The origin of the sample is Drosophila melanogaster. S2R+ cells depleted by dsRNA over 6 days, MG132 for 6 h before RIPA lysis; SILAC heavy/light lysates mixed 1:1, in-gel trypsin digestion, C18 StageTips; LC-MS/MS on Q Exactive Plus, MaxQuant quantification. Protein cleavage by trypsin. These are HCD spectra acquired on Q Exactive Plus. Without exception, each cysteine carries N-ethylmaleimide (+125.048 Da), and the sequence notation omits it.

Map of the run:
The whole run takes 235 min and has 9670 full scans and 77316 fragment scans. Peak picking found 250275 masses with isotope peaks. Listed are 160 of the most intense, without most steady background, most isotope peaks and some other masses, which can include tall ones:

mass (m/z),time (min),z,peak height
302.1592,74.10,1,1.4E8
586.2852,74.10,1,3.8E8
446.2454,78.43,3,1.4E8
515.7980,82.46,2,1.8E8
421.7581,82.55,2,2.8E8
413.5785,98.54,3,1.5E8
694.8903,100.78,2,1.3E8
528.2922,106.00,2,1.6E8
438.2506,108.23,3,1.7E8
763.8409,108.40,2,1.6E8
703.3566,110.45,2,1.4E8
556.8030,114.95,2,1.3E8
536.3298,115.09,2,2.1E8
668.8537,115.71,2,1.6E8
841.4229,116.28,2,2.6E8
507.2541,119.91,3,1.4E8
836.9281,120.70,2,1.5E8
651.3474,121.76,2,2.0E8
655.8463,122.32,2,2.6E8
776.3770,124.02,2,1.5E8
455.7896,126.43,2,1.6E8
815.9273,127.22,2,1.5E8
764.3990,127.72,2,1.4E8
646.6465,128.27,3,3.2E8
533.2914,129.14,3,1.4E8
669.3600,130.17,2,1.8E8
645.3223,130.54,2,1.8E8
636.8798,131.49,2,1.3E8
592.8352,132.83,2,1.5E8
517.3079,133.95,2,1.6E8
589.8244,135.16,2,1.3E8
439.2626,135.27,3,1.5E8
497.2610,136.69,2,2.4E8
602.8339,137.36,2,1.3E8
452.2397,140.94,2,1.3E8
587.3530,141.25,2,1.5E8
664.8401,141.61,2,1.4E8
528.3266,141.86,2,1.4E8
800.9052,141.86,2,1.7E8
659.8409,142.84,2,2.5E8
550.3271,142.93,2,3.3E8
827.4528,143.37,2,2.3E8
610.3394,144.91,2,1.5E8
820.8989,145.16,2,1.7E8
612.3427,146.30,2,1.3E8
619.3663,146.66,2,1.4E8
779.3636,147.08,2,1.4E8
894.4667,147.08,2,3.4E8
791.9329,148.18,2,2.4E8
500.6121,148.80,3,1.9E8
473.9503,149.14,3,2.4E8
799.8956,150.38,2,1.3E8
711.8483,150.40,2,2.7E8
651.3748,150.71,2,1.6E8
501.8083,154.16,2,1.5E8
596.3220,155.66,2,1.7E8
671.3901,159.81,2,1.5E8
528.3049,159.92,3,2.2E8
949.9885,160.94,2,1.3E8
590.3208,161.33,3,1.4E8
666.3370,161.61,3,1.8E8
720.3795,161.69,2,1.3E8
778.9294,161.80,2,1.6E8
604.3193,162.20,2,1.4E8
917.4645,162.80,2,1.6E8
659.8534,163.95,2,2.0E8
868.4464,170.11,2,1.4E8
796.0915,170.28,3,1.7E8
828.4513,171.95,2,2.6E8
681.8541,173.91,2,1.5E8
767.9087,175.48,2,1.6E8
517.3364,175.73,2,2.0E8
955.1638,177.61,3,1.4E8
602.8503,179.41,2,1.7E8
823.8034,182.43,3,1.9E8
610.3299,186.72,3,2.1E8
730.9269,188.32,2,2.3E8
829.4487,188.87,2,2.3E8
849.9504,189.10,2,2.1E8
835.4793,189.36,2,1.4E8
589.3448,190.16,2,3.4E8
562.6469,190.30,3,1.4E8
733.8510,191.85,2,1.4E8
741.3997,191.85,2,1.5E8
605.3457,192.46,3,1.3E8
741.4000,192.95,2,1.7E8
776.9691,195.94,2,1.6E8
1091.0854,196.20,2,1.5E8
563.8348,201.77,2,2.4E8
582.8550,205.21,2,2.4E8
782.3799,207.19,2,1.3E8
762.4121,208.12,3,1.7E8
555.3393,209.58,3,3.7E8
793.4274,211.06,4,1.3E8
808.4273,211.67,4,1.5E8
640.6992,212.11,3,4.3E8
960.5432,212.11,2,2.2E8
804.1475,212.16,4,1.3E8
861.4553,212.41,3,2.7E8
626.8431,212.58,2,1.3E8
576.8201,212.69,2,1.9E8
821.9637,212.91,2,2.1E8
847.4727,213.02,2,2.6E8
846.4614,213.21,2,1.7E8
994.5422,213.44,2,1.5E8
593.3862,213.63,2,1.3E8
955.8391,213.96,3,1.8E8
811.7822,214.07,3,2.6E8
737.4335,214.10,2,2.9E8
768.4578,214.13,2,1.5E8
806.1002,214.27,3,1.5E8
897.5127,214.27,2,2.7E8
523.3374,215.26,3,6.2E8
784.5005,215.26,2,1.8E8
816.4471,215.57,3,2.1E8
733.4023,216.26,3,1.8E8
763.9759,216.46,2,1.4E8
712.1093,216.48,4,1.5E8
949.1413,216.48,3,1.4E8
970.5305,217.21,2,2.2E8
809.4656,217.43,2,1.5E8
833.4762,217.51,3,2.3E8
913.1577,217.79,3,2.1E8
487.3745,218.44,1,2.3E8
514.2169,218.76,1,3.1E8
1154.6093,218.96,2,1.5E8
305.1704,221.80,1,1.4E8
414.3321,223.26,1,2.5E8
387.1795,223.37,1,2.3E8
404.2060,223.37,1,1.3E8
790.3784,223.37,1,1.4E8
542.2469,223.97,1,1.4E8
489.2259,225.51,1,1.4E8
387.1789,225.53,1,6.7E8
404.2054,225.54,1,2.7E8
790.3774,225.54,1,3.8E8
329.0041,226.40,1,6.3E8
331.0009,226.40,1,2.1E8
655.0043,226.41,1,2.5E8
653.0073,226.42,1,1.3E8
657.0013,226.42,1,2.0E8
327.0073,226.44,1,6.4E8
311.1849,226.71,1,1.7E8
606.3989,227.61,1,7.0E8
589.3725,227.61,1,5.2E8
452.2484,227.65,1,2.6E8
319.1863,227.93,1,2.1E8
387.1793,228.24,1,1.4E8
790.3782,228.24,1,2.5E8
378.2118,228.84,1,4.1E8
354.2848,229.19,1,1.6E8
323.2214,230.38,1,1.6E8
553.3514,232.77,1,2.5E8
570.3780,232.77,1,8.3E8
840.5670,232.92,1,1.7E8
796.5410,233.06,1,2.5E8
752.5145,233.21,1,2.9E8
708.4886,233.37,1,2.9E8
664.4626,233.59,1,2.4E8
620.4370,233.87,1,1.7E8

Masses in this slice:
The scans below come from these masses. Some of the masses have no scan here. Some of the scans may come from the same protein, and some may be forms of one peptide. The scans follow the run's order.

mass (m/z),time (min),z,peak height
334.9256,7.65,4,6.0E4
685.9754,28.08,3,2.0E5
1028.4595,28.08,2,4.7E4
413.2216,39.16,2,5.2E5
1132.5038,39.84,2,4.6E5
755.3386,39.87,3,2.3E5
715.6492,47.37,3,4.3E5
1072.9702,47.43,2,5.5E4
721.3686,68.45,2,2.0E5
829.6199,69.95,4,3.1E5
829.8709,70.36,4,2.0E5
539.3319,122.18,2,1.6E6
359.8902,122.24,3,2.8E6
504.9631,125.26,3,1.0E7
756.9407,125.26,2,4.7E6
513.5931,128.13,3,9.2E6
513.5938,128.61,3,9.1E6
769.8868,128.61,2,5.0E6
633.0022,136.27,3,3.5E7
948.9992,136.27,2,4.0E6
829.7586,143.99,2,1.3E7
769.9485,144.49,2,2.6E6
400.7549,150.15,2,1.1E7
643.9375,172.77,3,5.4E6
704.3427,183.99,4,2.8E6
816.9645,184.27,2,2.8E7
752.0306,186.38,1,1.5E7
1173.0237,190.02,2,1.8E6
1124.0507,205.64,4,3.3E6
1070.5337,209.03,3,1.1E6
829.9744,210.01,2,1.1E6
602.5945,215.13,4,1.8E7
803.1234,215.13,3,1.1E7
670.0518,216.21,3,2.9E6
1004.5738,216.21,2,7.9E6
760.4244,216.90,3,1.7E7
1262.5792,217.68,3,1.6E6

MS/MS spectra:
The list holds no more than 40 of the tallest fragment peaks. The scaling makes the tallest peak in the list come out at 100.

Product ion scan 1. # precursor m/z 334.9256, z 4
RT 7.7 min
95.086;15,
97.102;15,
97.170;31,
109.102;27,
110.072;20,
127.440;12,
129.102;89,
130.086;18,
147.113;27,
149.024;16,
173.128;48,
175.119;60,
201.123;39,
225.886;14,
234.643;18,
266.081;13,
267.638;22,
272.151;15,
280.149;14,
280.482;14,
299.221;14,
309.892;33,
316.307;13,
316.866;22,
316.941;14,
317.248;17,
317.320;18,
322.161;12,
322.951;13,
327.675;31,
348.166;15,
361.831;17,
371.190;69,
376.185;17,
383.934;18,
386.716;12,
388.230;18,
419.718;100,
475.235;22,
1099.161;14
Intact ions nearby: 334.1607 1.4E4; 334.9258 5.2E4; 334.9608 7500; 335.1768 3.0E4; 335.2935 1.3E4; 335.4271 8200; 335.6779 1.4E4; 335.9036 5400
Labelled peaks: no assignments
Putative peptide: none found

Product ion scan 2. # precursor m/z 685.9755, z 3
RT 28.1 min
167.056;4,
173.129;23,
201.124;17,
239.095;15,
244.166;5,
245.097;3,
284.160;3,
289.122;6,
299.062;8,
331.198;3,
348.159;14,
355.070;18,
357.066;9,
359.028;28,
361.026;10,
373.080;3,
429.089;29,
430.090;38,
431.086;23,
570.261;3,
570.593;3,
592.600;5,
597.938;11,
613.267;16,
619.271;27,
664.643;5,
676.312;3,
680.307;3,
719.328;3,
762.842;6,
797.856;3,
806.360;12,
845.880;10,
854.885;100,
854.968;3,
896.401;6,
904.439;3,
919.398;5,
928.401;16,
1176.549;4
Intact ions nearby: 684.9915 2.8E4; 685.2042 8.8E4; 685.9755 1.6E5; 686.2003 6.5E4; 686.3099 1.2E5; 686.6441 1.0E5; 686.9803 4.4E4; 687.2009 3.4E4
Labelled peaks:
244.166	y2 +PK
331.198	y3 +S
904.439	y8
1176.549	y12
719.328	y15++ +SSS
762.842	y16++ +S
806.360	y17++ +S
854.885	y18++ +P
570.261	y18+++
928.401	y19++ +M(+15.99)
201.124	b2 +SI
348.159	b3 +M(+15.99)
619.271	b6 +PSS
845.880	y18-H2O++
896.401	y19-CH4SO++
284.160	b3-CH4SO
173.129	a2
664.643	p-CH4SO+++
680.307	p-NH3+++
245.097	M(+15.99)P internal
570.593	y18+++ isotope
Putative peptide: SIM(+15.99)PSSSSSGSGASNDKESPK
Posterior probability: 90%
Other candidates: none close
Source protein: Protein purity of essence (poe, Q9VLT5)

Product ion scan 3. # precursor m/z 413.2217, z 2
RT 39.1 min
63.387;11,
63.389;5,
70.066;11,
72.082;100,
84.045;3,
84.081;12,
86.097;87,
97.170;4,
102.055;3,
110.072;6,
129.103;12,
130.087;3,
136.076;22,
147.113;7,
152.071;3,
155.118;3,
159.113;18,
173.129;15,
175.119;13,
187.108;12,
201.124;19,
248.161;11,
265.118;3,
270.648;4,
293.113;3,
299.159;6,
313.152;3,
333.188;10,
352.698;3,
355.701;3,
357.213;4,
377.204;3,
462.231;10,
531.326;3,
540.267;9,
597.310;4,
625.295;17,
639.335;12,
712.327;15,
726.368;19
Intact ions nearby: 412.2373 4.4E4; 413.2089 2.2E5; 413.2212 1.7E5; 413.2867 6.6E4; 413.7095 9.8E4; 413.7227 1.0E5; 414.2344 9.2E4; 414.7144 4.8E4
Labelled peaks:
147.113	y1 +K
248.161	y2 +T
377.204	y3 +E
540.267	y4 +Y
639.335	y5 +V
726.368	y6 +S
187.108	b2 +VS
129.103	y1-H2O
130.087	y1-NH3
159.113	a2
265.118	YE-CO internal
293.113	YE internal
72.082	V immonium
84.045	E-H2O immonium
84.081	K-NH3 immonium
102.055	E immonium
136.076	Y immonium
Putative peptide: VSVYETK
Posterior probability: 99%
Other candidates: none close
Source protein: Protein purity of essence (poe, Q9VLT5)

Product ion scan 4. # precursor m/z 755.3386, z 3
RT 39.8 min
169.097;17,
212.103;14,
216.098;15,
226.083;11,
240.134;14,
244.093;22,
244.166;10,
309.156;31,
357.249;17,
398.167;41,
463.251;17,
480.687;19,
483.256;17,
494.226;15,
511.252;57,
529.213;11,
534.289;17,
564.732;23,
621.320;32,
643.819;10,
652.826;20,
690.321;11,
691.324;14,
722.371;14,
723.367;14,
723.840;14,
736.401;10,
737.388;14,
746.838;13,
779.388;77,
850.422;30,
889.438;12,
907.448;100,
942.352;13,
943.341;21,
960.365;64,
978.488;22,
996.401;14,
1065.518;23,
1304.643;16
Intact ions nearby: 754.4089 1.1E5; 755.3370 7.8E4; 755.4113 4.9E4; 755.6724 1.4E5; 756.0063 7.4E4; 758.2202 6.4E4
Labelled peaks:
463.251	y5
534.289	y6 +A
621.320	y7 +S
722.371	y8 +T
779.388	y9 +G
850.422	y10 +A
907.448	y11 +G
978.488	y12 +A
1065.518	y13 +S
1304.643	y16 +PAA
652.826	y16++
244.093	b2 +NE
960.365	b10
889.438	y11-H2O
643.819	y16-H2O++
226.083	b2-H2O
942.352	b10-H2O
943.341	b10-NH3
216.098	a2
169.097	AP internal
240.134	APA internal
Putative peptide: NESDQGSGNAPAASAGAGTSAGASTK
Posterior probability: 90%
Other candidates: none close
Source protein: Protein purity of essence (poe, Q9VLT5)

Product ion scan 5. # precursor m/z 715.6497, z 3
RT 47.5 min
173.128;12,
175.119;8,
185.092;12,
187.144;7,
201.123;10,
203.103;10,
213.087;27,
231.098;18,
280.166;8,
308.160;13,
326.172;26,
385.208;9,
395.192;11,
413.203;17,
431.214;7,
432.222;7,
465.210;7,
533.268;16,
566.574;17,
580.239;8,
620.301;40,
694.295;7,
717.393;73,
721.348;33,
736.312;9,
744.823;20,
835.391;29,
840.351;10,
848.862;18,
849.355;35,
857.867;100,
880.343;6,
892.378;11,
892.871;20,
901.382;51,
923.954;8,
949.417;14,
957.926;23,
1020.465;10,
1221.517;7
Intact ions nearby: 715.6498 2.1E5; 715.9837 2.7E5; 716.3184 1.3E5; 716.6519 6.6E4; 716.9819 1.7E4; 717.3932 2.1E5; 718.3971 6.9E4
Labelled peaks:
175.119	y1 +R
432.222	y3 +QE
533.268	y4 +T
620.301	y5 +S
721.348	y6 +T
835.391	y7 +N
1020.465	y9 +NA
694.295	y12++ +HDD
744.823	y13++ +T
857.867	y15++ +PE
901.382	y16++ +S
957.926	y17++ +L
231.098	b2 +ET
431.214	b4 +LS
736.312	y13-NH3++
849.355	y15-NH3++
892.378	y16-H2O++
892.871	y16-NH3++
949.417	y17-NH3++
213.087	b2-H2O
326.172	b3-H2O
413.203	b4-H2O
203.103	a2
173.128	LS-CO internal
185.092	SP internal
201.123	LS internal
465.210	PETH internal
580.239	PETHD internal
Putative peptide: ETLSPETHDDNANTSTQER
Posterior probability: 99%
Other candidates: none close
Source protein: Protein purity of essence (poe, Q9VLT5)

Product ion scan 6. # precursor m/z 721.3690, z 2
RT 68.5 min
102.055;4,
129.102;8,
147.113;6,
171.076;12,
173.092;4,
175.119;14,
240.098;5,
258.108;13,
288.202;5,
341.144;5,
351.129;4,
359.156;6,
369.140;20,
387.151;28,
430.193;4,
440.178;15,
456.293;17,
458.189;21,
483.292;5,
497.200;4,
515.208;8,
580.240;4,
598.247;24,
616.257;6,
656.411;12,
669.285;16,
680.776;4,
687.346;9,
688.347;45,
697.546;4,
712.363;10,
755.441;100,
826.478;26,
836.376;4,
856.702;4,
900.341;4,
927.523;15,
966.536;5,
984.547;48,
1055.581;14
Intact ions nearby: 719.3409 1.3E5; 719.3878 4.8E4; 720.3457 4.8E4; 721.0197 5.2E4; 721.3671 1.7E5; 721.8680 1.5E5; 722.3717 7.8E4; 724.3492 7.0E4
Labelled peaks:
175.119	y1 +R
456.293	y4 +PIA
755.441	y7 +PTT
826.478	y8 +A
927.523	y9 +T
984.547	y10 +G
1055.581	y11 +A
171.076	b2 +(+26.02)-SG
258.108	b3 +S
387.151	b4 +E
458.189	b5 +A
515.208	b6 +G
616.257	b7 +T
966.536	y10-H2O
240.098	b3-H2O
369.140	b4-H2O
440.178	b5-H2O
497.200	b6-H2O
598.247	b7-H2O
669.285	b8-H2O
359.156	a4
430.193	a5
712.363	p-H2O++
173.092	TA internal
102.055	E immonium
Putative peptide: (+26.02)-SGSEAGTAPTTPIAR
Posterior probability: 80%
Other candidates: none close
Source protein: Protein purity of essence (poe, Q9VLT5), if the peptide is right

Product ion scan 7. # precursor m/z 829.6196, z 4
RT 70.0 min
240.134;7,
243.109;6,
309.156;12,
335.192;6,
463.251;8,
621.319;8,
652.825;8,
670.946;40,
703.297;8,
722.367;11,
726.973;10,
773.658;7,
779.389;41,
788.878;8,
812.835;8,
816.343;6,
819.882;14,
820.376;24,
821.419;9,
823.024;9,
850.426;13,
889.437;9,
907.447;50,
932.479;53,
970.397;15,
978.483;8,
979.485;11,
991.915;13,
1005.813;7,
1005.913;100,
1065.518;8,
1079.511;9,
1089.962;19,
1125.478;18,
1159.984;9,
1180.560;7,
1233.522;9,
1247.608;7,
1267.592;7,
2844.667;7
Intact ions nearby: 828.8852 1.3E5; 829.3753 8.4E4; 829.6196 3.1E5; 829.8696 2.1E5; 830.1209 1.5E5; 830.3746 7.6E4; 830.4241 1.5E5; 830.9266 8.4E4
Labelled peaks:
335.192	y3 +STK
463.251	y5 +GA
621.319	y7 +SA
722.367	y8 +T
779.389	y9 +G
850.426	y10 +A
907.447	y11 +G
978.483	y12 +A
1065.518	y13 +S
652.825	y16++ +PAA
812.835	b13++
970.397	b17++
1005.913	b18++ +A
670.946	b18+++
703.297	b19+++ +P
1089.962	b20++ +A
726.973	b20+++
1125.478	b21++ +A
889.437	y11-H2O
1159.984	b22-H2O++
240.134	APA internal
243.109	GNA internal
979.485	y12 isotope
Putative peptide: DFDRDVM(+15.99)RNESDQGSGNAPAASAGAGTSAGASTK picked at isotope +1
Posterior probability: 90%
Other candidates: none close
Source protein: Protein purity of essence (poe, Q9VLT5)

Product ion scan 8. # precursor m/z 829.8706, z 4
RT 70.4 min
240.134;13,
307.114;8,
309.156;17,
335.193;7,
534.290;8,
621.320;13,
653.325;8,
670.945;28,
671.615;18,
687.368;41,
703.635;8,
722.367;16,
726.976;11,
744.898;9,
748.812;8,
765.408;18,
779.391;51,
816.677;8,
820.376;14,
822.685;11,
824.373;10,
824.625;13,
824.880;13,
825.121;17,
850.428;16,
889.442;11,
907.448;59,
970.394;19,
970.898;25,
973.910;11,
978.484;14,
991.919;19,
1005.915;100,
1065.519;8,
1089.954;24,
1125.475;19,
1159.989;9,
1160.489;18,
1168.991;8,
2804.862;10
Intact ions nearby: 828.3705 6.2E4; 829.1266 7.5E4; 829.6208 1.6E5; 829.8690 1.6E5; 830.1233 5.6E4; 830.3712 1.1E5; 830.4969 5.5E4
Labelled peaks:
335.193	y3 +STK
534.290	y6 +AGA
621.320	y7 +S
722.367	y8 +T
779.391	y9 +G
850.428	y10 +A
907.448	y11 +G
978.484	y12 +A
1065.519	y13 +S
748.812	b12++
970.394	b17++
1005.915	b18++ +A
670.945	b18+++
1089.954	b20++ +PA
726.976	b20+++
1125.475	b21++ +A
1168.991	b22++ +S
889.442	y11-H2O
1159.989	b22-H2O++
1160.489	b22-NH3++
825.121	p-NH3++++
240.134	APA internal
970.898	b17++ isotope
Putative peptide: DFDRDVM(+15.99)RNESDQGSGNAPAASAGAGTSAGASTK picked at isotope +2
Posterior probability: 90%
Other candidates: none close
Source protein: Protein purity of essence (poe, Q9VLT5)

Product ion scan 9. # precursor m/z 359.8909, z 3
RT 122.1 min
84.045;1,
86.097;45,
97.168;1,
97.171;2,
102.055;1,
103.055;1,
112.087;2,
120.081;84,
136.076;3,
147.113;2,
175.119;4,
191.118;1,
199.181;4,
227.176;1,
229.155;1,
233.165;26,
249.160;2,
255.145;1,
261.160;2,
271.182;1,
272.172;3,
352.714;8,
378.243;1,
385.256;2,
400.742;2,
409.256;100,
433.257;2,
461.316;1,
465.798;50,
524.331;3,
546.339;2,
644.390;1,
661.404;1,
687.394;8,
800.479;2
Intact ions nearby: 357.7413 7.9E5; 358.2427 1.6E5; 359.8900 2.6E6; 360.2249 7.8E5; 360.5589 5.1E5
Labelled peaks:
175.119	y1 +R
272.172	y2 +P
385.256	y3 +L
271.182	y4++ +R
352.714	y5++ +Y
409.256	y6++ +I
465.798	y7++ +I
261.160	b2 +FI
255.145	y2-NH3
524.331	y4-NH3
687.394	y5-NH3
800.479	y6-NH3
400.742	y6-NH3++
233.165	a2
199.181	II-CO internal
227.176	II internal
433.257	IYR internal
546.339	IIYR internal
86.097	L/I immonium
112.087	R-NH3 immonium
120.081	F immonium
136.076	Y immonium
Putative peptide: FIIYRLPR
Posterior probability: 99%
Other candidates: none close
Source protein: Protein purity of essence (poe, Q9VLT5)

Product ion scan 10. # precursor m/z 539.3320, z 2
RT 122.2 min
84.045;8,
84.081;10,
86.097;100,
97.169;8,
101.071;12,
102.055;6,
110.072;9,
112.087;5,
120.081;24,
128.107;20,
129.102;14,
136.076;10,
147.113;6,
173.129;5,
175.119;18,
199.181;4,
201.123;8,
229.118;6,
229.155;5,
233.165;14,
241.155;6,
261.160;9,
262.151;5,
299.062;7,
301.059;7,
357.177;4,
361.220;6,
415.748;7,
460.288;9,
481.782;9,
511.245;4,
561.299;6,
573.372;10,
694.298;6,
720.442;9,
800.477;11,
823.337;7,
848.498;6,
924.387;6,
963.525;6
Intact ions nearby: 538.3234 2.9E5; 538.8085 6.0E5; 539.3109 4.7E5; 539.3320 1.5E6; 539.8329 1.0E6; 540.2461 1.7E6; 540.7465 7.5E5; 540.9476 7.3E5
Labelled peaks:
175.119	y1 +R
261.160	b2 +FI
800.477	y6-NH3
233.165	a2
86.097	L/I immonium
112.087	R-NH3 immonium
120.081	F immonium
136.076	Y immonium
Putative peptide: FIIYRLPR
Posterior probability: 70%
Other candidates: none close
Source protein: Protein purity of essence (poe, Q9VLT5), if the peptide is right
Probably co-isolated: IDQFLVVSR/2 at m/z 538.81, with b2 229.118, y2 262.151, b3 357.177, y3 361.220, y4 460.288, y5 573.372, y6 720.442, y7 848.498, y8 963.525

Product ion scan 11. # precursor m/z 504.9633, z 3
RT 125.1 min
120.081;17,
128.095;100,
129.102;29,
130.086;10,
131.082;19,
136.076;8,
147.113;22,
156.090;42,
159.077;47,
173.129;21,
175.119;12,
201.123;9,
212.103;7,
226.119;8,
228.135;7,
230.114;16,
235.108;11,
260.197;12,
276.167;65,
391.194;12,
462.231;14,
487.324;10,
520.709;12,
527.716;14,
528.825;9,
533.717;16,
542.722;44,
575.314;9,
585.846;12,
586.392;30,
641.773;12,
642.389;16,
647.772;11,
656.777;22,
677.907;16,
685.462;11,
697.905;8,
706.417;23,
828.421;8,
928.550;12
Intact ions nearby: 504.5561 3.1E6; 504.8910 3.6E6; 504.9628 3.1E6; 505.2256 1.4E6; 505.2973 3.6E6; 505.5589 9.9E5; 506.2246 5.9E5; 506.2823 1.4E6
Labelled peaks:
147.113	y1 +K
260.197	y2 +L
487.324	y4 +NL
586.392	y5 +V
685.462	y6 +V
928.550	y8 +NE
528.825	y9++ +K
585.846	y10++ +N
642.389	y11++ +L
677.907	y12++ +A
706.417	y13++ +G
159.077	b2 +TG
230.114	b3 +A
828.421	b8
129.102	y1-H2O
130.086	y1-NH3
697.905	y13-NH3++
212.103	b3-H2O
131.082	a2
Putative peptide: TGALNKNEVVNLLK
Posterior probability: 99%
Other candidates: none close
Source protein: Protein purity of essence (poe, Q9VLT5)

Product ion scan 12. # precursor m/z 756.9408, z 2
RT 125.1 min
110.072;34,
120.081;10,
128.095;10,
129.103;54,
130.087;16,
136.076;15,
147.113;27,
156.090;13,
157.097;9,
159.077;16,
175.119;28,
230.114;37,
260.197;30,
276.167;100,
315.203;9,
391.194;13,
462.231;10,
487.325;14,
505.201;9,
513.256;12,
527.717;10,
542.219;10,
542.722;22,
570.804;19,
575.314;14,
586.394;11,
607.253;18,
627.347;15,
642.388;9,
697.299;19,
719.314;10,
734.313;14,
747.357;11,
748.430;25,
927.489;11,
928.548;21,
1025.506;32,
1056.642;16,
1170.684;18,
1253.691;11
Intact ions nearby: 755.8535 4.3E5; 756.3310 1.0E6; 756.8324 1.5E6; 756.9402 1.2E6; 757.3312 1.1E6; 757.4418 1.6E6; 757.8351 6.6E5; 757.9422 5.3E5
The same neutral mass as scan 11, at another charge and at about the same time. Shared peaks include that scan's b2, b3, y1, y2, y4, y5, y8 and y11++.
Labelled peaks:
147.113	y1 +K
260.197	y2 +L
487.325	y4 +NL
586.394	y5 +V
928.548	y8 +NEV
1056.642	y9 +K
1170.684	y10 +N
642.388	y11++ +L
159.077	b2 +TG
230.114	b3 +A
927.489	b9
570.804	b11++ +VN
1253.691	b12 +L
627.347	b12++
129.103	y1-H2O
130.087	y1-NH3
748.430	p-NH3++
Putative peptide: TGALNKNEVVNLLK
Posterior probability: 99%
Other candidates: none close
Source protein: Protein purity of essence (poe, Q9VLT5)

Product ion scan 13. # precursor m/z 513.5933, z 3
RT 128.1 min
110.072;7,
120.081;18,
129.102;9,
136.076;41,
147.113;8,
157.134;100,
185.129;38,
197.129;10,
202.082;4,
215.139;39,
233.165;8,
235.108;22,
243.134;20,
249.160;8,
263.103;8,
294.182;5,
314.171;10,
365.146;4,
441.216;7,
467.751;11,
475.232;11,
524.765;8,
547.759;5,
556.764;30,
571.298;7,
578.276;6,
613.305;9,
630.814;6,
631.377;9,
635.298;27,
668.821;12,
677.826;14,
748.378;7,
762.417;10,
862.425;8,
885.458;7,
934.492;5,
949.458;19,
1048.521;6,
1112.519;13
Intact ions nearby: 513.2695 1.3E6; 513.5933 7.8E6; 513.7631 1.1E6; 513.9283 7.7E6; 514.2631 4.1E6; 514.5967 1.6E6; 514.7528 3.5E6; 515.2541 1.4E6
Labelled peaks:
147.113	y1 +K
294.182	y2 +F
441.216	y3 +M(+15.99)
578.276	y4 +H
635.298	y5 +G
748.378	y6 +I
862.425	y7 +N
949.458	y8 +S
475.232	y8++
1112.519	y9 +Y
556.764	y9++
613.305	y10++ +I
677.826	y11++ +E
185.129	b2 +AL
314.171	b3 +E
129.102	y1-H2O
571.298	y5-CH4SO
885.458	y8-CH4SO
1048.521	y9-CH4SO
524.765	y9-CH4SO++
547.759	y9-H2O++
668.821	y11-H2O++
157.134	a2
202.082	SN internal
215.139	LE-CO internal
243.134	LE internal
365.146	YSN internal
110.072	H immonium
120.081	F immonium
136.076	Y immonium
Putative peptide: ALEIYSNIGHM(+15.99)FK
Posterior probability: 99%
Other candidates: none close
Source protein: Protein purity of essence (poe, Q9VLT5)

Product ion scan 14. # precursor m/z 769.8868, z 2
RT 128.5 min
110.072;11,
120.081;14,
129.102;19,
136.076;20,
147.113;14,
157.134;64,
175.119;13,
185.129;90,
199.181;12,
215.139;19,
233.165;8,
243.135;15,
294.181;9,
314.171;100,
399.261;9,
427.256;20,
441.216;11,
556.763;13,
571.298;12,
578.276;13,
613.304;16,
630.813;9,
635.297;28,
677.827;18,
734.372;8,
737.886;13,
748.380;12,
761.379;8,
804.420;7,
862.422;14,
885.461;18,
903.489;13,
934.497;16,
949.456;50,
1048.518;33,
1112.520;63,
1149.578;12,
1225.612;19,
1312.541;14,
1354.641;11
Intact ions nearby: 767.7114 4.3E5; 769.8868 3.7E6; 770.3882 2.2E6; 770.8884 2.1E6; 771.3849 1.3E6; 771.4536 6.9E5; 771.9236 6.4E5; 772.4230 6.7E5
Same neutral mass as scan 13, in a different charge state and at about the same time. Recurring here: that scan's y5, y6, y7, y8, y9, y9++, y10++ and y11++.
Labelled peaks:
147.113	y1 +K
294.181	y2 +F
441.216	y3 +M(+15.99)
578.276	y4 +H
635.297	y5 +G
748.380	y6 +I
862.422	y7 +N
949.456	y8 +S
1112.520	y9 +Y
556.763	y9++
1225.612	y10 +I
613.304	y10++
1354.641	y11 +E
677.827	y11++
734.372	y12++ +L
185.129	b2 +AL
314.171	b3 +E
427.256	b4 +I
129.102	y1-H2O
571.298	y5-CH4SO
885.461	y8-CH4SO
1048.518	y9-CH4SO
157.134	a2
399.261	a4
737.886	p-CH4SO++
761.379	p-NH3++
215.139	LE-CO internal
243.135	LE internal
110.072	H immonium
120.081	F immonium
136.076	Y immonium
Putative peptide: ALEIYSNIGHM(+15.99)FK
Posterior probability: 99%
Other candidates: none close
Source protein: Protein purity of essence (poe, Q9VLT5)

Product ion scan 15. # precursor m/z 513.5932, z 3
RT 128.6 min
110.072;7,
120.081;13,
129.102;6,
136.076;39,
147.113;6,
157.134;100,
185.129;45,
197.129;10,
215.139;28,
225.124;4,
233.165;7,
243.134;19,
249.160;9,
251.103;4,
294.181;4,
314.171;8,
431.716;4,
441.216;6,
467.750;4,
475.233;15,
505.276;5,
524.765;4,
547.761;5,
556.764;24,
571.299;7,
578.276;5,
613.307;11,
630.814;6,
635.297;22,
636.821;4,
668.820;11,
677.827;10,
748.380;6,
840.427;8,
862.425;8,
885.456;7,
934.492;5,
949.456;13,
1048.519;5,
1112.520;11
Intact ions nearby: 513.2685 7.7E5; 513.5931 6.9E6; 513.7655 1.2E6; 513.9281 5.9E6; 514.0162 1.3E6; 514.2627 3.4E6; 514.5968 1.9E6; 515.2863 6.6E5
The same precursor as scan 13 and at about the same time. Recurring here: scan 13's y6, y7, y8, y8++, y9, y9++, y10++ and y11++.
Labelled peaks:
147.113	y1 +K
294.181	y2 +F
441.216	y3 +M(+15.99)
578.276	y4 +H
635.297	y5 +G
748.380	y6 +I
862.425	y7 +N
431.716	y7++
949.456	y8 +S
475.233	y8++
1112.520	y9 +Y
556.764	y9++
613.307	y10++ +I
677.827	y11++ +E
185.129	b2 +AL
314.171	b3 +E
129.102	y1-H2O
571.299	y5-CH4SO
885.456	y8-CH4SO
1048.519	y9-CH4SO
524.765	y9-CH4SO++
547.761	y9-H2O++
668.820	y11-H2O++
157.134	a2
215.139	LE-CO internal
225.124	LE-H2O internal
243.134	LE internal
251.103	YS internal
110.072	H immonium
120.081	F immonium
136.076	Y immonium
Putative peptide: ALEIYSNIGHM(+15.99)FK
Posterior probability: 99%
Other candidates: none close
Source protein: Protein purity of essence (poe, Q9VLT5)

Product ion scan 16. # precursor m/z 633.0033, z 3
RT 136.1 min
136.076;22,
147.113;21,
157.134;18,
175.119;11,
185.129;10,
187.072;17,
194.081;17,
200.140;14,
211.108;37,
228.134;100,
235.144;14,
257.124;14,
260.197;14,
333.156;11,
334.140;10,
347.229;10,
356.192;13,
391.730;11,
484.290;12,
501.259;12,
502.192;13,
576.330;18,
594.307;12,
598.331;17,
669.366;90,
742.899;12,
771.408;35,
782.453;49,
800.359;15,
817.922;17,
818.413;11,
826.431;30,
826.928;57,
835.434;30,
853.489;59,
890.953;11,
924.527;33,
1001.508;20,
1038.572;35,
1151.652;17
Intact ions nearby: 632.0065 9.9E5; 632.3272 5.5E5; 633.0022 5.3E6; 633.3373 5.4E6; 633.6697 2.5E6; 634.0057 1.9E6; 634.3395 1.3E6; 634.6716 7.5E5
Labelled peaks:
147.113	y1 +K
260.197	y2 +I
347.229	y3 +S
484.290	y4 +H
598.331	y5 +N
669.366	y6 +A
782.453	y7 +I
391.730	y7++
853.489	y8 +A
924.527	y9 +A
1038.572	y10 +N
1151.652	y11 +L
576.330	y11++
742.899	y14++ +FGE
771.408	y15++ +G
835.434	y16++ +Q
228.134	b2 +VQ
356.192	b3 +Q
826.431	y16-H2O++
826.928	y16-NH3++
890.953	y17-NH3++
211.108	b2-NH3
200.140	a2
157.134	AI-CO internal
185.129	AI internal
187.072	GE internal
257.124	QQ internal
333.156	QGF internal
334.140	FGE internal
Putative peptide: VQQGFGELNAAIANHSIK
Posterior probability: 99%
Other candidates: none close
Source protein: Protein purity of essence (poe, Q9VLT5)

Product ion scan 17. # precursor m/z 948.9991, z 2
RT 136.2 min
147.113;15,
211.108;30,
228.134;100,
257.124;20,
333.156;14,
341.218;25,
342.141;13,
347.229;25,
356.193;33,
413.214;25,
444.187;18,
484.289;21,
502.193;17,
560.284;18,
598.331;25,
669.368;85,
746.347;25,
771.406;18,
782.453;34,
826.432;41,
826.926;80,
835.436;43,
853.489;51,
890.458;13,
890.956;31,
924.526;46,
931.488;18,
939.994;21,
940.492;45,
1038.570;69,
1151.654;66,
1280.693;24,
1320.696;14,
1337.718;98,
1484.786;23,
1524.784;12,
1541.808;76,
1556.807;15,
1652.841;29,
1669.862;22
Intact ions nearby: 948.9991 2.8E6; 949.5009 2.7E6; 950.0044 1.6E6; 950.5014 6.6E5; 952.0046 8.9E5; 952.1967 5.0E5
Same neutral mass as scan 16, in a different charge state and at about the same time. Recurring here: scan 16's y6, y7, y8, y9, y10, y11, y15++ and y16++.
Labelled peaks:
147.113	y1 +K
347.229	y3 +SI
484.289	y4 +H
598.331	y5 +N
669.368	y6 +A
782.453	y7 +I
853.489	y8 +A
924.526	y9 +A
1038.570	y10 +N
1151.654	y11 +L
1280.693	y12 +E
1337.718	y13 +G
1484.786	y14 +F
1541.808	y15 +G
771.406	y15++
1669.862	y16 +Q
835.436	y16++
228.134	b2 +VQ
356.193	b3 +Q
413.214	b4 +G
560.284	b5 +F
746.347	b7 +GE
1320.696	y13-NH3
1524.784	y15-NH3
1652.841	y16-NH3
826.432	y16-H2O++
826.926	y16-NH3++
890.458	y17-H2O++
890.956	y17-NH3++
211.108	b2-NH3
939.994	p-H2O++
940.492	p-NH3++
257.124	QQ internal
333.156	QGF internal
Putative peptide: VQQGFGELNAAIANHSIK
Posterior probability: 99%
Other candidates: none close
Source protein: Protein purity of essence (poe, Q9VLT5)

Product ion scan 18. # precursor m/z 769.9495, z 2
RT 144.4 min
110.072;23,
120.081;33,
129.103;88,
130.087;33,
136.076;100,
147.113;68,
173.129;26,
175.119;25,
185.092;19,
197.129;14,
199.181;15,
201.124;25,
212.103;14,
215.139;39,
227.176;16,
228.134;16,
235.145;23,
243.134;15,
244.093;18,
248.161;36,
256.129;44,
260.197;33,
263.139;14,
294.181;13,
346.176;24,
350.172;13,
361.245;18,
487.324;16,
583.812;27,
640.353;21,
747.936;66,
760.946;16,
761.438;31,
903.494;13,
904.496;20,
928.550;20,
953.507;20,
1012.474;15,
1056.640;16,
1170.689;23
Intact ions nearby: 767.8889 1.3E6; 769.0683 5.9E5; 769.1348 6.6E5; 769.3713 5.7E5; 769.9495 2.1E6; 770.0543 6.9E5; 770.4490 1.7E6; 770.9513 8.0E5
Against scan 11, this peptide measures about 26.02 Da heavier. Recurring here: that scan's y1, y2, y4 and y8. Shifted by that mass: that scan's b2 to 185.092, b3 to 256.129.
Labelled peaks:
147.113	y1 +K
260.197	y2 +L
487.324	y4 +NL
928.550	y8
1056.640	y9 +K
1170.689	y10 +N
185.092	b2 +(+26.02)-TG
256.129	b3 +A
953.507	b9
583.812	b11++ +VN
640.353	b12++ +L
129.103	y1-H2O
130.087	y1-NH3
228.134	a3
760.946	p-H2O++
761.438	p-NH3++
Putative peptide: (+26.02)-TGALNKNEVVNLLK
Posterior probability: 80%
Other candidates: none close
Source protein: Protein purity of essence (poe, Q9VLT5), if the peptide is right

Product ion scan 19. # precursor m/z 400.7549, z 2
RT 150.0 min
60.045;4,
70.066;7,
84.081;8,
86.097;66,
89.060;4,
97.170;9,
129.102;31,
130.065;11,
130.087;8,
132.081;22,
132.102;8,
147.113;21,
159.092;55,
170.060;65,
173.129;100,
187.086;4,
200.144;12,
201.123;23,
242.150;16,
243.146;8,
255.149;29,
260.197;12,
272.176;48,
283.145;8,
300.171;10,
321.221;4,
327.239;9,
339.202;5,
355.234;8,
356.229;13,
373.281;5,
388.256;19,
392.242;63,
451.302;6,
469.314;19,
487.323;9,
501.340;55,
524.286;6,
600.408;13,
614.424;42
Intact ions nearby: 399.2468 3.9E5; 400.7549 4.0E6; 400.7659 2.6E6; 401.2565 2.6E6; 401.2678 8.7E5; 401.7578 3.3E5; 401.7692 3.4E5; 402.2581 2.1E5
Labelled peaks:
147.113	y1 +K
260.197	y2 +L
388.256	y4 +GA
501.340	y5 +L
614.424	y6 +L
300.171	b2 +WL
129.102	y1-H2O
130.087	y1-NH3
272.176	a2
392.242	p-NH3++
242.150	LGA internal
355.234	LLGA internal
84.081	K-NH3 immonium
86.097	L/I immonium
159.092	W immonium
Putative peptide: WLLGALK
Posterior probability: 99%
Other candidates: none close
Source protein: Protein purity of essence (poe, Q9VLT5)

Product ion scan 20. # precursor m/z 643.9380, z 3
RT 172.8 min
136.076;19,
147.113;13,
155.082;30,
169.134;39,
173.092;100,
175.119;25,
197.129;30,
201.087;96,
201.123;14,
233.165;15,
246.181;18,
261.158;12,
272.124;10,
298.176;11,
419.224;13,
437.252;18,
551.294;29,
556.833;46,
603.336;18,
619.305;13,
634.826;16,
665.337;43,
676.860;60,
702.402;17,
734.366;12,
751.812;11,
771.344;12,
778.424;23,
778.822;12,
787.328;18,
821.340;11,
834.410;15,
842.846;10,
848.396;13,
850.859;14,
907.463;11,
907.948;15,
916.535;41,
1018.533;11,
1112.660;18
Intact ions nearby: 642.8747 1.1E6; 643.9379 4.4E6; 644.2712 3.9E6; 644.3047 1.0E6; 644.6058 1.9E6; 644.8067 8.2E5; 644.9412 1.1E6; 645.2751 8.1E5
Labelled peaks: no assignments
Putative peptide: unknown

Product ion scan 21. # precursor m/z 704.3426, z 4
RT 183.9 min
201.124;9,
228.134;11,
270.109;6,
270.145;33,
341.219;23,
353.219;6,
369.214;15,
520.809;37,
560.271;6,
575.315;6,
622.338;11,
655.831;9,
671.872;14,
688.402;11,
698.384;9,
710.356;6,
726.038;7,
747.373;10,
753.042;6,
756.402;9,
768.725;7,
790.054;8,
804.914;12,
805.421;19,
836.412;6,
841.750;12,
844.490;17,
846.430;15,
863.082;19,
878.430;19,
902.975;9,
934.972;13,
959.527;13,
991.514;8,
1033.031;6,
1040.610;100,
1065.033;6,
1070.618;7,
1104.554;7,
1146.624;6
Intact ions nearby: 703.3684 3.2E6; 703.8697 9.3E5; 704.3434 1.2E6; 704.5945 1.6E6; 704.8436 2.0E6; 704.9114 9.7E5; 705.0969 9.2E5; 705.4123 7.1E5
Labelled peaks:
655.831	y10++
804.914	y13++ +ANI
1065.033	y17++
710.356	y17+++
753.042	y18+++ +Q
863.082	y21+++ +SDQ
228.134	b3 +AGV
1033.031	y17-CH4SO++
805.421	y13++ isotope
Putative peptide: AGVSDQQMLLM(+31.99)ANIIKDFDRDVM(+15.99)R
Posterior probability: 25%
Other candidates: AGVSDQQM(+31.99)LLMANIIKDFDRDVM(+15.99)R (confidence 15%)
Source protein: Protein purity of essence (poe, Q9VLT5), if the peptide is right

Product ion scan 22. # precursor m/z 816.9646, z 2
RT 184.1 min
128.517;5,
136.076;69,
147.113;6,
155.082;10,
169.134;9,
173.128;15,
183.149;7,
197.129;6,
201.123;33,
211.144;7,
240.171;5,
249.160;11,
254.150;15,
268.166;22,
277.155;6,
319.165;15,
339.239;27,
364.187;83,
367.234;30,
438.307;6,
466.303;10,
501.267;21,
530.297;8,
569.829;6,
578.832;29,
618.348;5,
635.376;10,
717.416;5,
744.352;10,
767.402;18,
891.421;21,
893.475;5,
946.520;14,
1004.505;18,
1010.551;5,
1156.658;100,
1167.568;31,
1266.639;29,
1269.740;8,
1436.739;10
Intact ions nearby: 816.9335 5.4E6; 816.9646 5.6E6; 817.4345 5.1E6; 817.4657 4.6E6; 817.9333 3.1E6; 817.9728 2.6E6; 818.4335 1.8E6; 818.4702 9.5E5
Labelled peaks:
147.113	y1 +K
618.348	y6
717.416	y7 +V
946.520	y9 +TQ
1156.658	y11 +PL
578.832	y11++
1269.740	y12 +L
635.376	y12++
201.123	b2 +SL
364.187	b3 +Y
569.829	y11-H2O++
173.128	a2
183.149	LP-CO internal
211.144	LP internal
249.160	LY-CO internal
277.155	LY internal
136.076	Y immonium
Putative peptide: SLYLPLTQVEATAVK
Posterior probability: 99%
Other candidates: none close
Source protein: Protein purity of essence (poe, Q9VLT5)
Probably co-isolated: VPGIVYLFNEPEGAK/2 at m/z 816.94, with b2 197.129, b3 254.150, b4 367.234, b5 466.303, y5 501.267, y7 744.352, y8 891.421, y9 1004.505, y10 1167.568, y11 1266.639, y13 1436.739

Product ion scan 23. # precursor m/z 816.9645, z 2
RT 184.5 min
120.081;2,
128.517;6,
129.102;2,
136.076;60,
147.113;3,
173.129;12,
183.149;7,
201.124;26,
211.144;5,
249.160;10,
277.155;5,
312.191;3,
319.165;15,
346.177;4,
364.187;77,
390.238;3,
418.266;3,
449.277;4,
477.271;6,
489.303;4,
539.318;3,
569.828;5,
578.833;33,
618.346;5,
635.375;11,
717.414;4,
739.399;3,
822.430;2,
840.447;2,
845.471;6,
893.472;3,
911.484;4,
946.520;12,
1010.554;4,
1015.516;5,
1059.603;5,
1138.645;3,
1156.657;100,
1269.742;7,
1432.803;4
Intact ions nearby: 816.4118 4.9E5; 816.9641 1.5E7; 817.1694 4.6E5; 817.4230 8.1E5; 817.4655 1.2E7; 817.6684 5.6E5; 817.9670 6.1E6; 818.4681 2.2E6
Same precursor as scan 22 and at about the same time. Recurring here: that scan's y1, y6, y7, y9, y11, y11++, y12 and y12++.
Labelled peaks:
147.113	y1 +K
418.266	y4 +TAV
489.303	y5 +A
618.346	y6 +E
717.414	y7 +V
845.471	y8 +Q
946.520	y9 +T
1059.603	y10 +L
1156.657	y11 +P
578.833	y11++
1269.742	y12 +L
635.375	y12++
1432.803	y13 +Y
201.124	b2 +SL
364.187	b3 +Y
477.271	b4 +L
129.102	y1-H2O
1138.645	y11-H2O
569.828	y11-H2O++
346.177	b3-H2O
173.129	a2
449.277	a4
183.149	LP-CO internal
211.144	LP internal
249.160	LY-CO internal
277.155	LY internal
312.191	PLT internal
390.238	LYL internal
539.318	PLTQV internal
136.076	Y immonium
Putative peptide: SLYLPLTQVEATAVK
Posterior probability: 99%
Other candidates: none close
Source protein: Protein purity of essence (poe, Q9VLT5)

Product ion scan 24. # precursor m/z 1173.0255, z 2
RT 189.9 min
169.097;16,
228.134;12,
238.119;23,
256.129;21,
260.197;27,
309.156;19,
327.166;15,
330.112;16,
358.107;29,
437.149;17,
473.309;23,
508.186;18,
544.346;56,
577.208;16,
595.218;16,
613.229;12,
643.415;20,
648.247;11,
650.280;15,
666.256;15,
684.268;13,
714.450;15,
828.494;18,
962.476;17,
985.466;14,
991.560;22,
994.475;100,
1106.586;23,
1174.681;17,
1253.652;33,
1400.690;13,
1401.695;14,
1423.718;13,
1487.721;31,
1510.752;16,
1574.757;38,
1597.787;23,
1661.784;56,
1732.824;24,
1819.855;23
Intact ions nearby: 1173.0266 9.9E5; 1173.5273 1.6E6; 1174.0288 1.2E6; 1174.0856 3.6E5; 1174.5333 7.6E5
Labelled peaks:
260.197	y2 +LK
473.309	y4 +NV
544.346	y5 +A
643.415	y6 +V
714.450	y7 +A
828.494	y8 +N
991.560	y9 +Y
1106.586	y10 +D
1253.652	y11 +F
1400.690	y12 +M(+15.99)
1487.721	y13 +S
1574.757	y14 +S
1661.784	y15 +S
1732.824	y16 +A
1819.855	y17 +S
994.475	y19++ +PA
358.107	b2 +EC
613.229	b5 +PAS
684.268	b6 +A
1423.718	y13-CH4SO
1510.752	y14-CH4SO
1597.787	y15-CH4SO
962.476	y19-CH4SO++
985.466	y19-H2O++
437.149	b3-H2O
508.186	b4-H2O
595.218	b5-H2O
666.256	b6-H2O
330.112	a2
169.097	PA internal
238.119	PAS-H2O internal
256.129	PAS internal
327.166	PASA internal
1401.695	y12 isotope
Putative peptide: ECPASASSSM(+15.99)FDYNAVANVLK
Posterior probability: 99%
Other candidates: none close
Source protein: Protein purity of essence (poe, Q9VLT5)

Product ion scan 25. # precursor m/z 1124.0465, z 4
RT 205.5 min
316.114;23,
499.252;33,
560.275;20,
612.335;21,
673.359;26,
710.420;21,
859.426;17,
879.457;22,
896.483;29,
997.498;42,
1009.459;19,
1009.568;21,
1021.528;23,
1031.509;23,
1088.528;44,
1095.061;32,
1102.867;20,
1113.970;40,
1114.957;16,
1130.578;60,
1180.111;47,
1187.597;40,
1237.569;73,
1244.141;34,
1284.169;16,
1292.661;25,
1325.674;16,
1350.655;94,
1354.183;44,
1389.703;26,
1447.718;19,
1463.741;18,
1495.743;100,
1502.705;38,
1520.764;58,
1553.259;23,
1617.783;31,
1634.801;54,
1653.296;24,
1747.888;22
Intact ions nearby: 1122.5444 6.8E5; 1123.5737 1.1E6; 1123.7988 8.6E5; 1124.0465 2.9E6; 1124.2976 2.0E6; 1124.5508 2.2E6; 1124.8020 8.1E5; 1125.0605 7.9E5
Labelled peaks: no assignments
Putative peptide: no confident match
Several fragments fit a peptide of similar m/z: AINEALNGLLIDEEDYQGLR/2 at m/z 1123.57, with b5 499.252, b6 612.335, b9 896.483, y8 1009.459, b10 1009.568, y10 1237.569, y11 1350.655, y12 1463.741, y13 1520.764, y14 1634.801, y15 1747.888

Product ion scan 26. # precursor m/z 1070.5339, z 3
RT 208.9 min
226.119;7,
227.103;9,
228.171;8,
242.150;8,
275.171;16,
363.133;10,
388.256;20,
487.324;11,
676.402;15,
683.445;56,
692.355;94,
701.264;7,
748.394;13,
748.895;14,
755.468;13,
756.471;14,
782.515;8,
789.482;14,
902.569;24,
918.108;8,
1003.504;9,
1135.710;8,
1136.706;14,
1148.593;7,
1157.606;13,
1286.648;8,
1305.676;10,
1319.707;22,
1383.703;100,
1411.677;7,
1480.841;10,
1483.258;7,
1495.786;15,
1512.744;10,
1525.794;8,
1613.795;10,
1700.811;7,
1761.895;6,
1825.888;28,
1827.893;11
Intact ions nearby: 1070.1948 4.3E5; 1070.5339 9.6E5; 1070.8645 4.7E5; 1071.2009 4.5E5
Labelled peaks: no assignments
Putative peptide: no peptide assigned

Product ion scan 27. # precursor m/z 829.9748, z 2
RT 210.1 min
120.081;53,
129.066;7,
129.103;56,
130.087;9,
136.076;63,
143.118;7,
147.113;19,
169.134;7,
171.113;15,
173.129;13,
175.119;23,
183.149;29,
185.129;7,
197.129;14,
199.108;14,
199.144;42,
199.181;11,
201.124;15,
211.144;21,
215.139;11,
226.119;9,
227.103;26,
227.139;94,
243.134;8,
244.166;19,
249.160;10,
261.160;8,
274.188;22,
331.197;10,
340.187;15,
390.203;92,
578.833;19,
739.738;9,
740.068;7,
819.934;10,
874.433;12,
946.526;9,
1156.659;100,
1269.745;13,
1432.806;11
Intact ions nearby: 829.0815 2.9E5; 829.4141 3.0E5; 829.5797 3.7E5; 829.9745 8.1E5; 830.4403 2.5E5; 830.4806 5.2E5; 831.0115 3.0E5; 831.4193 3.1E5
Labelled peaks:
147.113	y1 +K
946.526	y9
1156.659	y11 +PL
578.833	y11++
1269.745	y12 +L
1432.806	y13 +Y
227.139	b2 +(+26.02)-SL
390.203	b3 +Y
129.103	y1-H2O
130.087	y1-NH3
199.144	a2
143.118	AV-CO internal
171.113	AV internal
183.149	LP-CO internal
197.129	LT-H2O internal
211.144	LP internal
215.139	LT internal
136.076	Y immonium
Putative peptide: (+26.02)-SLYLPLTQVEATAVK
Posterior probability: 30%
Other candidates: none close
Source protein: Protein purity of essence (poe, Q9VLT5), if the peptide is right

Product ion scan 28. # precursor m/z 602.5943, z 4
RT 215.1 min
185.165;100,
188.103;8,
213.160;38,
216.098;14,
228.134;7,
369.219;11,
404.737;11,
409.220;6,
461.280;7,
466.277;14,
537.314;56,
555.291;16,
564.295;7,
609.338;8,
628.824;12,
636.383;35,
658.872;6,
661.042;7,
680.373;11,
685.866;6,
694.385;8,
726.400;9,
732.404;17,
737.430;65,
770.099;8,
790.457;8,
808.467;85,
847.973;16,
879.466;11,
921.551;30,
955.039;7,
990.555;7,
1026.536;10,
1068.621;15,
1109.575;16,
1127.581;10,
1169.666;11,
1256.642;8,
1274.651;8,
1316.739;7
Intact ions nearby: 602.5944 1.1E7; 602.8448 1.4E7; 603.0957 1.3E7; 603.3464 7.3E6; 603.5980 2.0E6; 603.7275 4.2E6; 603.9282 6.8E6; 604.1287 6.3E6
Labelled peaks:
466.277	y3 +YRK
537.314	y4 +A
636.383	y5 +V
737.430	y6 +T
369.219	y6++
808.467	y7 +A
404.737	y7++
921.551	y8 +L
461.280	y8++
1068.621	y9 +F
1169.666	y10 +T
1316.739	y11 +F
658.872	y11++
847.973	y14++ +HQL
955.039	y16++ +TL
990.555	y17++ +A
694.385	y18+++ +T
732.404	y19+++ +N
770.099	y20+++ +L
213.160	b2 +VL
790.457	y7-H2O
185.165	a2
188.103	NT-CO internal
216.098	NT internal
228.134	LN internal
Putative peptide: VLNTATLHQLFTFLATVAYRK
Posterior probability: 99%
Other candidates: none close
Source protein: Protein purity of essence (poe, Q9VLT5)

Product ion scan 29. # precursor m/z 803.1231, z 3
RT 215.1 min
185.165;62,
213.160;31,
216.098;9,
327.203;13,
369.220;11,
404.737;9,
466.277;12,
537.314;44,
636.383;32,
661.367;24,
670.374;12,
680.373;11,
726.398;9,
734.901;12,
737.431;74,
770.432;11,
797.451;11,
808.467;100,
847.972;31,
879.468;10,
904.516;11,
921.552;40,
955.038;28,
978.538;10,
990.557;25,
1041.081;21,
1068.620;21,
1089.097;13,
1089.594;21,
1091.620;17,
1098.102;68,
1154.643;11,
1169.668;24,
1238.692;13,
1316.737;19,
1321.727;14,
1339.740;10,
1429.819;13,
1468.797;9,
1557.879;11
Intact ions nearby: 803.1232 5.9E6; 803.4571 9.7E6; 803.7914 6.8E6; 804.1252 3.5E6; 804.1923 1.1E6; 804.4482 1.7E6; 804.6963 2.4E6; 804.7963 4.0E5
Same neutral mass as scan 28, at another charge and at about the same time. Shared peaks include that scan's y7++, y8, y9, y10, y11, y14++, y16++ and y17++.
Labelled peaks:
466.277	y3 +YRK
537.314	y4 +A
636.383	y5 +V
737.431	y6 +T
369.220	y6++
808.467	y7 +A
404.737	y7++
921.552	y8 +L
1068.620	y9 +F
1169.668	y10 +T
1316.737	y11 +F
1429.819	y12 +L
1557.879	y13 +Q
847.972	y14++ +H
904.516	y15++ +L
955.038	y16++ +T
990.557	y17++ +A
1041.081	y18++ +T
1098.102	y19++ +N
1154.643	y20++ +L
213.160	b2 +VL
327.203	b3 +N
978.538	b9
1091.620	b10 +L
1238.692	b11 +F
1339.740	b12 +T
670.374	b12++
770.432	y13-H2O++
1089.097	y19-H2O++
1089.594	y19-NH3++
1321.727	b12-H2O
661.367	b12-H2O++
1468.797	b13-H2O
734.901	b13-H2O++
185.165	a2
797.451	p-NH3+++
216.098	NT internal
Putative peptide: VLNTATLHQLFTFLATVAYRK
Posterior probability: 99%
Other candidates: none close
Source protein: Protein purity of essence (poe, Q9VLT5)

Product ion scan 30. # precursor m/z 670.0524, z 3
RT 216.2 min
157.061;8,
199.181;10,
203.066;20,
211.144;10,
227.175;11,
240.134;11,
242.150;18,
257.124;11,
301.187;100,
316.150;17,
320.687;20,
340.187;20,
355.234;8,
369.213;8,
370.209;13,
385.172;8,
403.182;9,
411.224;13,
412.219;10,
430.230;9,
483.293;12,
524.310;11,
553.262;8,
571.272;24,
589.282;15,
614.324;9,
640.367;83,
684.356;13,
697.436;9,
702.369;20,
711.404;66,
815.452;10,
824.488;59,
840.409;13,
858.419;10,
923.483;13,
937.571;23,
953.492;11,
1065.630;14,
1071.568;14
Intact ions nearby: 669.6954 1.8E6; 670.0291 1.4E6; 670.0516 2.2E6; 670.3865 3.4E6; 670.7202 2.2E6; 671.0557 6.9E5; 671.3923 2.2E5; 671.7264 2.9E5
Labelled peaks:
301.187	y3 +PGK
430.230	y4 +E
640.367	y6 +PL
320.687	y6++
711.404	y7 +A
824.488	y8 +I
937.571	y9 +L
1065.630	y10 +Q
203.066	b2 +SD
316.150	b3 +L
403.182	b4 +S
589.282	b6 +SV
702.369	b7 +I
815.452	b8 +L
1071.568	b10 +QQ
412.219	y4-H2O
524.310	y10-H2O++
385.172	b4-H2O
571.272	b6-H2O
684.356	b7-H2O
199.181	IL-CO internal
211.144	PL internal
227.175	IL internal
242.150	LQ internal
257.124	QQ internal
340.187	PLE internal
355.234	ILQ internal
370.209	LQQ internal
411.224	APLE internal
483.293	ILQQ internal
Putative peptide: SDLSSVILQQLIAPLEPGK
Posterior probability: 90%
Other candidates: none close
Source protein: Protein purity of essence (poe, Q9VLT5)

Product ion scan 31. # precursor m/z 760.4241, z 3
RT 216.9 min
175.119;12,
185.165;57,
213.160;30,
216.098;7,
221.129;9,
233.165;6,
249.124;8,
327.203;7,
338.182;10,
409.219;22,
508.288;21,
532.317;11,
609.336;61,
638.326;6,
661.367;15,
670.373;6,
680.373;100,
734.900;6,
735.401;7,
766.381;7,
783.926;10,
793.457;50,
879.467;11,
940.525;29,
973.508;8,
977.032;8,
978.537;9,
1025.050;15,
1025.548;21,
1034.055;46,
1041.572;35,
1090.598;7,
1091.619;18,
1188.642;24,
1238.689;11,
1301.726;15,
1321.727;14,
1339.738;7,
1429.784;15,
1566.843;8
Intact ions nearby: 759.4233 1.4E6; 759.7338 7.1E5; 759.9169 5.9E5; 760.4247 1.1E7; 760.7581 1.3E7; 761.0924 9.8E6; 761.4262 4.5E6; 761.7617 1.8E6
Against scan 29, the neutral mass is about 128.10 Da lighter. The peaks in common include that scan's b2, b3, b9, b10, b11, b12 and b12++. Shifted by that mass: that scan's y3 to 338.182 (y2 here), y4 to 409.219 (y3 here), y5 to 508.288 (y4 here), y6 to 609.336 (y5 here), y7 to 680.373 (y6 here).
Labelled peaks:
175.119	y1 +R
338.182	y2 +Y
409.219	y3 +A
508.288	y4 +V
609.336	y5 +T
680.373	y6 +A
793.457	y7 +L
940.525	y8 +F
1041.572	y9 +T
1188.642	y10 +F
1301.726	y11 +L
1429.784	y12 +Q
1566.843	y13 +H
783.926	y13++
977.032	y17++
1034.055	y18++ +N
1090.598	y19++ +L
213.160	b2 +VL
327.203	b3 +N
978.537	b9
1091.619	b10 +L
1238.689	b11 +F
1339.738	b12 +T
670.373	b12++
1025.050	y18-H2O++
1025.548	y18-NH3++
1321.727	b12-H2O
661.367	b12-H2O++
734.900	b13-H2O++
185.165	a2
216.098	NT internal
221.129	FT-CO internal
249.124	FT internal
735.401	b13-H2O++ isotope
Putative peptide: VLNTATLHQLFTFLATVAYR
Posterior probability: 99%
Other candidates: none close
Source protein: Protein purity of essence (poe, Q9VLT5)

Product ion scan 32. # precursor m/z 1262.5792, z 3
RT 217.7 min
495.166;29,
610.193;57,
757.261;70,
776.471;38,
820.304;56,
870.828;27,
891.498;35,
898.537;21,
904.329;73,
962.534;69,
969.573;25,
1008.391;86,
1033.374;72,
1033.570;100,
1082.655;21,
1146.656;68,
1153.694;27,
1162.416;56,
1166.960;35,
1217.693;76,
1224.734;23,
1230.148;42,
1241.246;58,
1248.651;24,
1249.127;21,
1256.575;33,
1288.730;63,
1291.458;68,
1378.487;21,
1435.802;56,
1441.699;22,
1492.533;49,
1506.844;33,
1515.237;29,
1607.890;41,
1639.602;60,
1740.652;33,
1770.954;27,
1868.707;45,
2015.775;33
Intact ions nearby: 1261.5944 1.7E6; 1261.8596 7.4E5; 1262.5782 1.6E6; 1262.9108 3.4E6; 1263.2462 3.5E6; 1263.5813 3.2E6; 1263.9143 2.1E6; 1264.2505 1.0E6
Labelled peaks:
776.471	y6
891.498	y7 +D
962.534	y8 +A
1033.570	y9 +A
1146.656	y10 +L
1217.693	y11 +A
1288.730	y12 +A
1435.802	y13 +F
1506.844	y14 +A
1607.890	y15 +T
1770.954	y16 +Y
1441.699	y25++
1515.237	y26++ +F
495.166	b3 +CEH
610.193	b4 +D
757.261	b5 +F
904.329	b6 +F
1033.374	b7 +E
1162.416	b8 +E
1291.458	b9 +E
1378.487	b10 +S
1492.533	b11 +N
1639.602	b12 +F
820.304	b12++
1740.652	b13 +T
870.828	b13++
1868.707	b14 +Q
2015.775	b15 +F
1008.391	b15++
898.537	y8-CH4SO
969.573	y9-CH4SO
1082.655	y10-CH4SO
1153.694	y11-CH4SO
1224.734	y12-CH4SO
1166.960	b18-H2O++
1241.246	p-CH4SO+++
1256.575	p-H2O+++
Putative peptide: CEHDFFEEESNFTQFYTAFAALAADKLM(+15.99)QIK
Posterior probability: 99%
Other candidates: none close
Source protein: Protein purity of essence (poe, Q9VLT5)

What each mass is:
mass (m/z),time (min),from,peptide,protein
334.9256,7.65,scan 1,unknown,-
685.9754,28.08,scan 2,SIM(+15.99)PSSSSSGSGASNDKESPK,poe
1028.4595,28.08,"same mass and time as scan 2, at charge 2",SIM(+15.99)PSSSSSGSGASNDKESPK,poe
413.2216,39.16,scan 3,VSVYETK,poe
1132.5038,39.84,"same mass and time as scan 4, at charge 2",NESDQGSGNAPAASAGAGTSAGASTK,poe
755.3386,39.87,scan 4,NESDQGSGNAPAASAGAGTSAGASTK,poe
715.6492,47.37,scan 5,ETLSPETHDDNANTSTQER,poe
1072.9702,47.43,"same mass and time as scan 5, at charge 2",ETLSPETHDDNANTSTQER,poe
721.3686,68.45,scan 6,(+26.02)-SGSEAGTAPTTPIAR (uncertain),"poe, if the peptide is right"
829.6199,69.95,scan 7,DFDRDVM(+15.99)RNESDQGSGNAPAASAGAGTSAGASTK picked at isotope +1,poe
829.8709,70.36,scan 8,DFDRDVM(+15.99)RNESDQGSGNAPAASAGAGTSAGASTK picked at isotope +2,poe
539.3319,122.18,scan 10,FIIYRLPR (uncertain),"poe, if the peptide is right"
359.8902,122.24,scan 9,FIIYRLPR,poe
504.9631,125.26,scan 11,TGALNKNEVVNLLK,poe
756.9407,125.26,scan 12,TGALNKNEVVNLLK,poe
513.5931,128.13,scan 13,ALEIYSNIGHM(+15.99)FK,poe
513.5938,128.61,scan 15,ALEIYSNIGHM(+15.99)FK,poe
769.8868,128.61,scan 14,ALEIYSNIGHM(+15.99)FK,poe
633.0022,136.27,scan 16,VQQGFGELNAAIANHSIK,poe
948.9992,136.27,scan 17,VQQGFGELNAAIANHSIK,poe
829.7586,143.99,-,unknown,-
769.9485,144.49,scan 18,(+26.02)-TGALNKNEVVNLLK (uncertain),"poe, if the peptide is right"
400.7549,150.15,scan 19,WLLGALK,poe
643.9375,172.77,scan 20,unknown,-
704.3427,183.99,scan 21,AGVSDQQMLLM(+31.99)ANIIKDFDRDVM(+15.99)R (only a guess),"poe, if the peptide is right"
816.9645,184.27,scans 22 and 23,SLYLPLTQVEATAVK,poe
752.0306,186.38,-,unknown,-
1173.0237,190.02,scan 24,ECPASASSSM(+15.99)FDYNAVANVLK,poe
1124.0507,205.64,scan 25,unknown,-
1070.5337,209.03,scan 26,unknown,-
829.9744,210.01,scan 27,(+26.02)-SLYLPLTQVEATAVK (only a guess),"poe, if the peptide is right"
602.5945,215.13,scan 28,VLNTATLHQLFTFLATVAYRK,poe
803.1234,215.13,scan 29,VLNTATLHQLFTFLATVAYRK,poe
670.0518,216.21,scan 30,SDLSSVILQQLIAPLEPGK,poe
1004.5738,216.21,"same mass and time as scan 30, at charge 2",SDLSSVILQQLIAPLEPGK,poe
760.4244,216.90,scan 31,VLNTATLHQLFTFLATVAYR,poe
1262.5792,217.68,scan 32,CEHDFFEEESNFTQFYTAFAALAADKLM(+15.99)QIK,poe

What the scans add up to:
- Scans 2, 3, 4, 5, 7, 8, 9, 11, 12, 13, 14, 15, 16, 17, 19, 22, 23, 24, 28, 29, 30, 31 and 32: 16 peptides of Protein purity of essence (poe, Q9VLT5). These scans cover residues 22-35, 40-70, 90-111, 118-138, 149-169, 177-195, 255-269, 370-382, 452-469, 514-534, 586-604 and 665-698 of its 5322 residues. Scans 6, 10, 18, 21 and 27 may belong here too.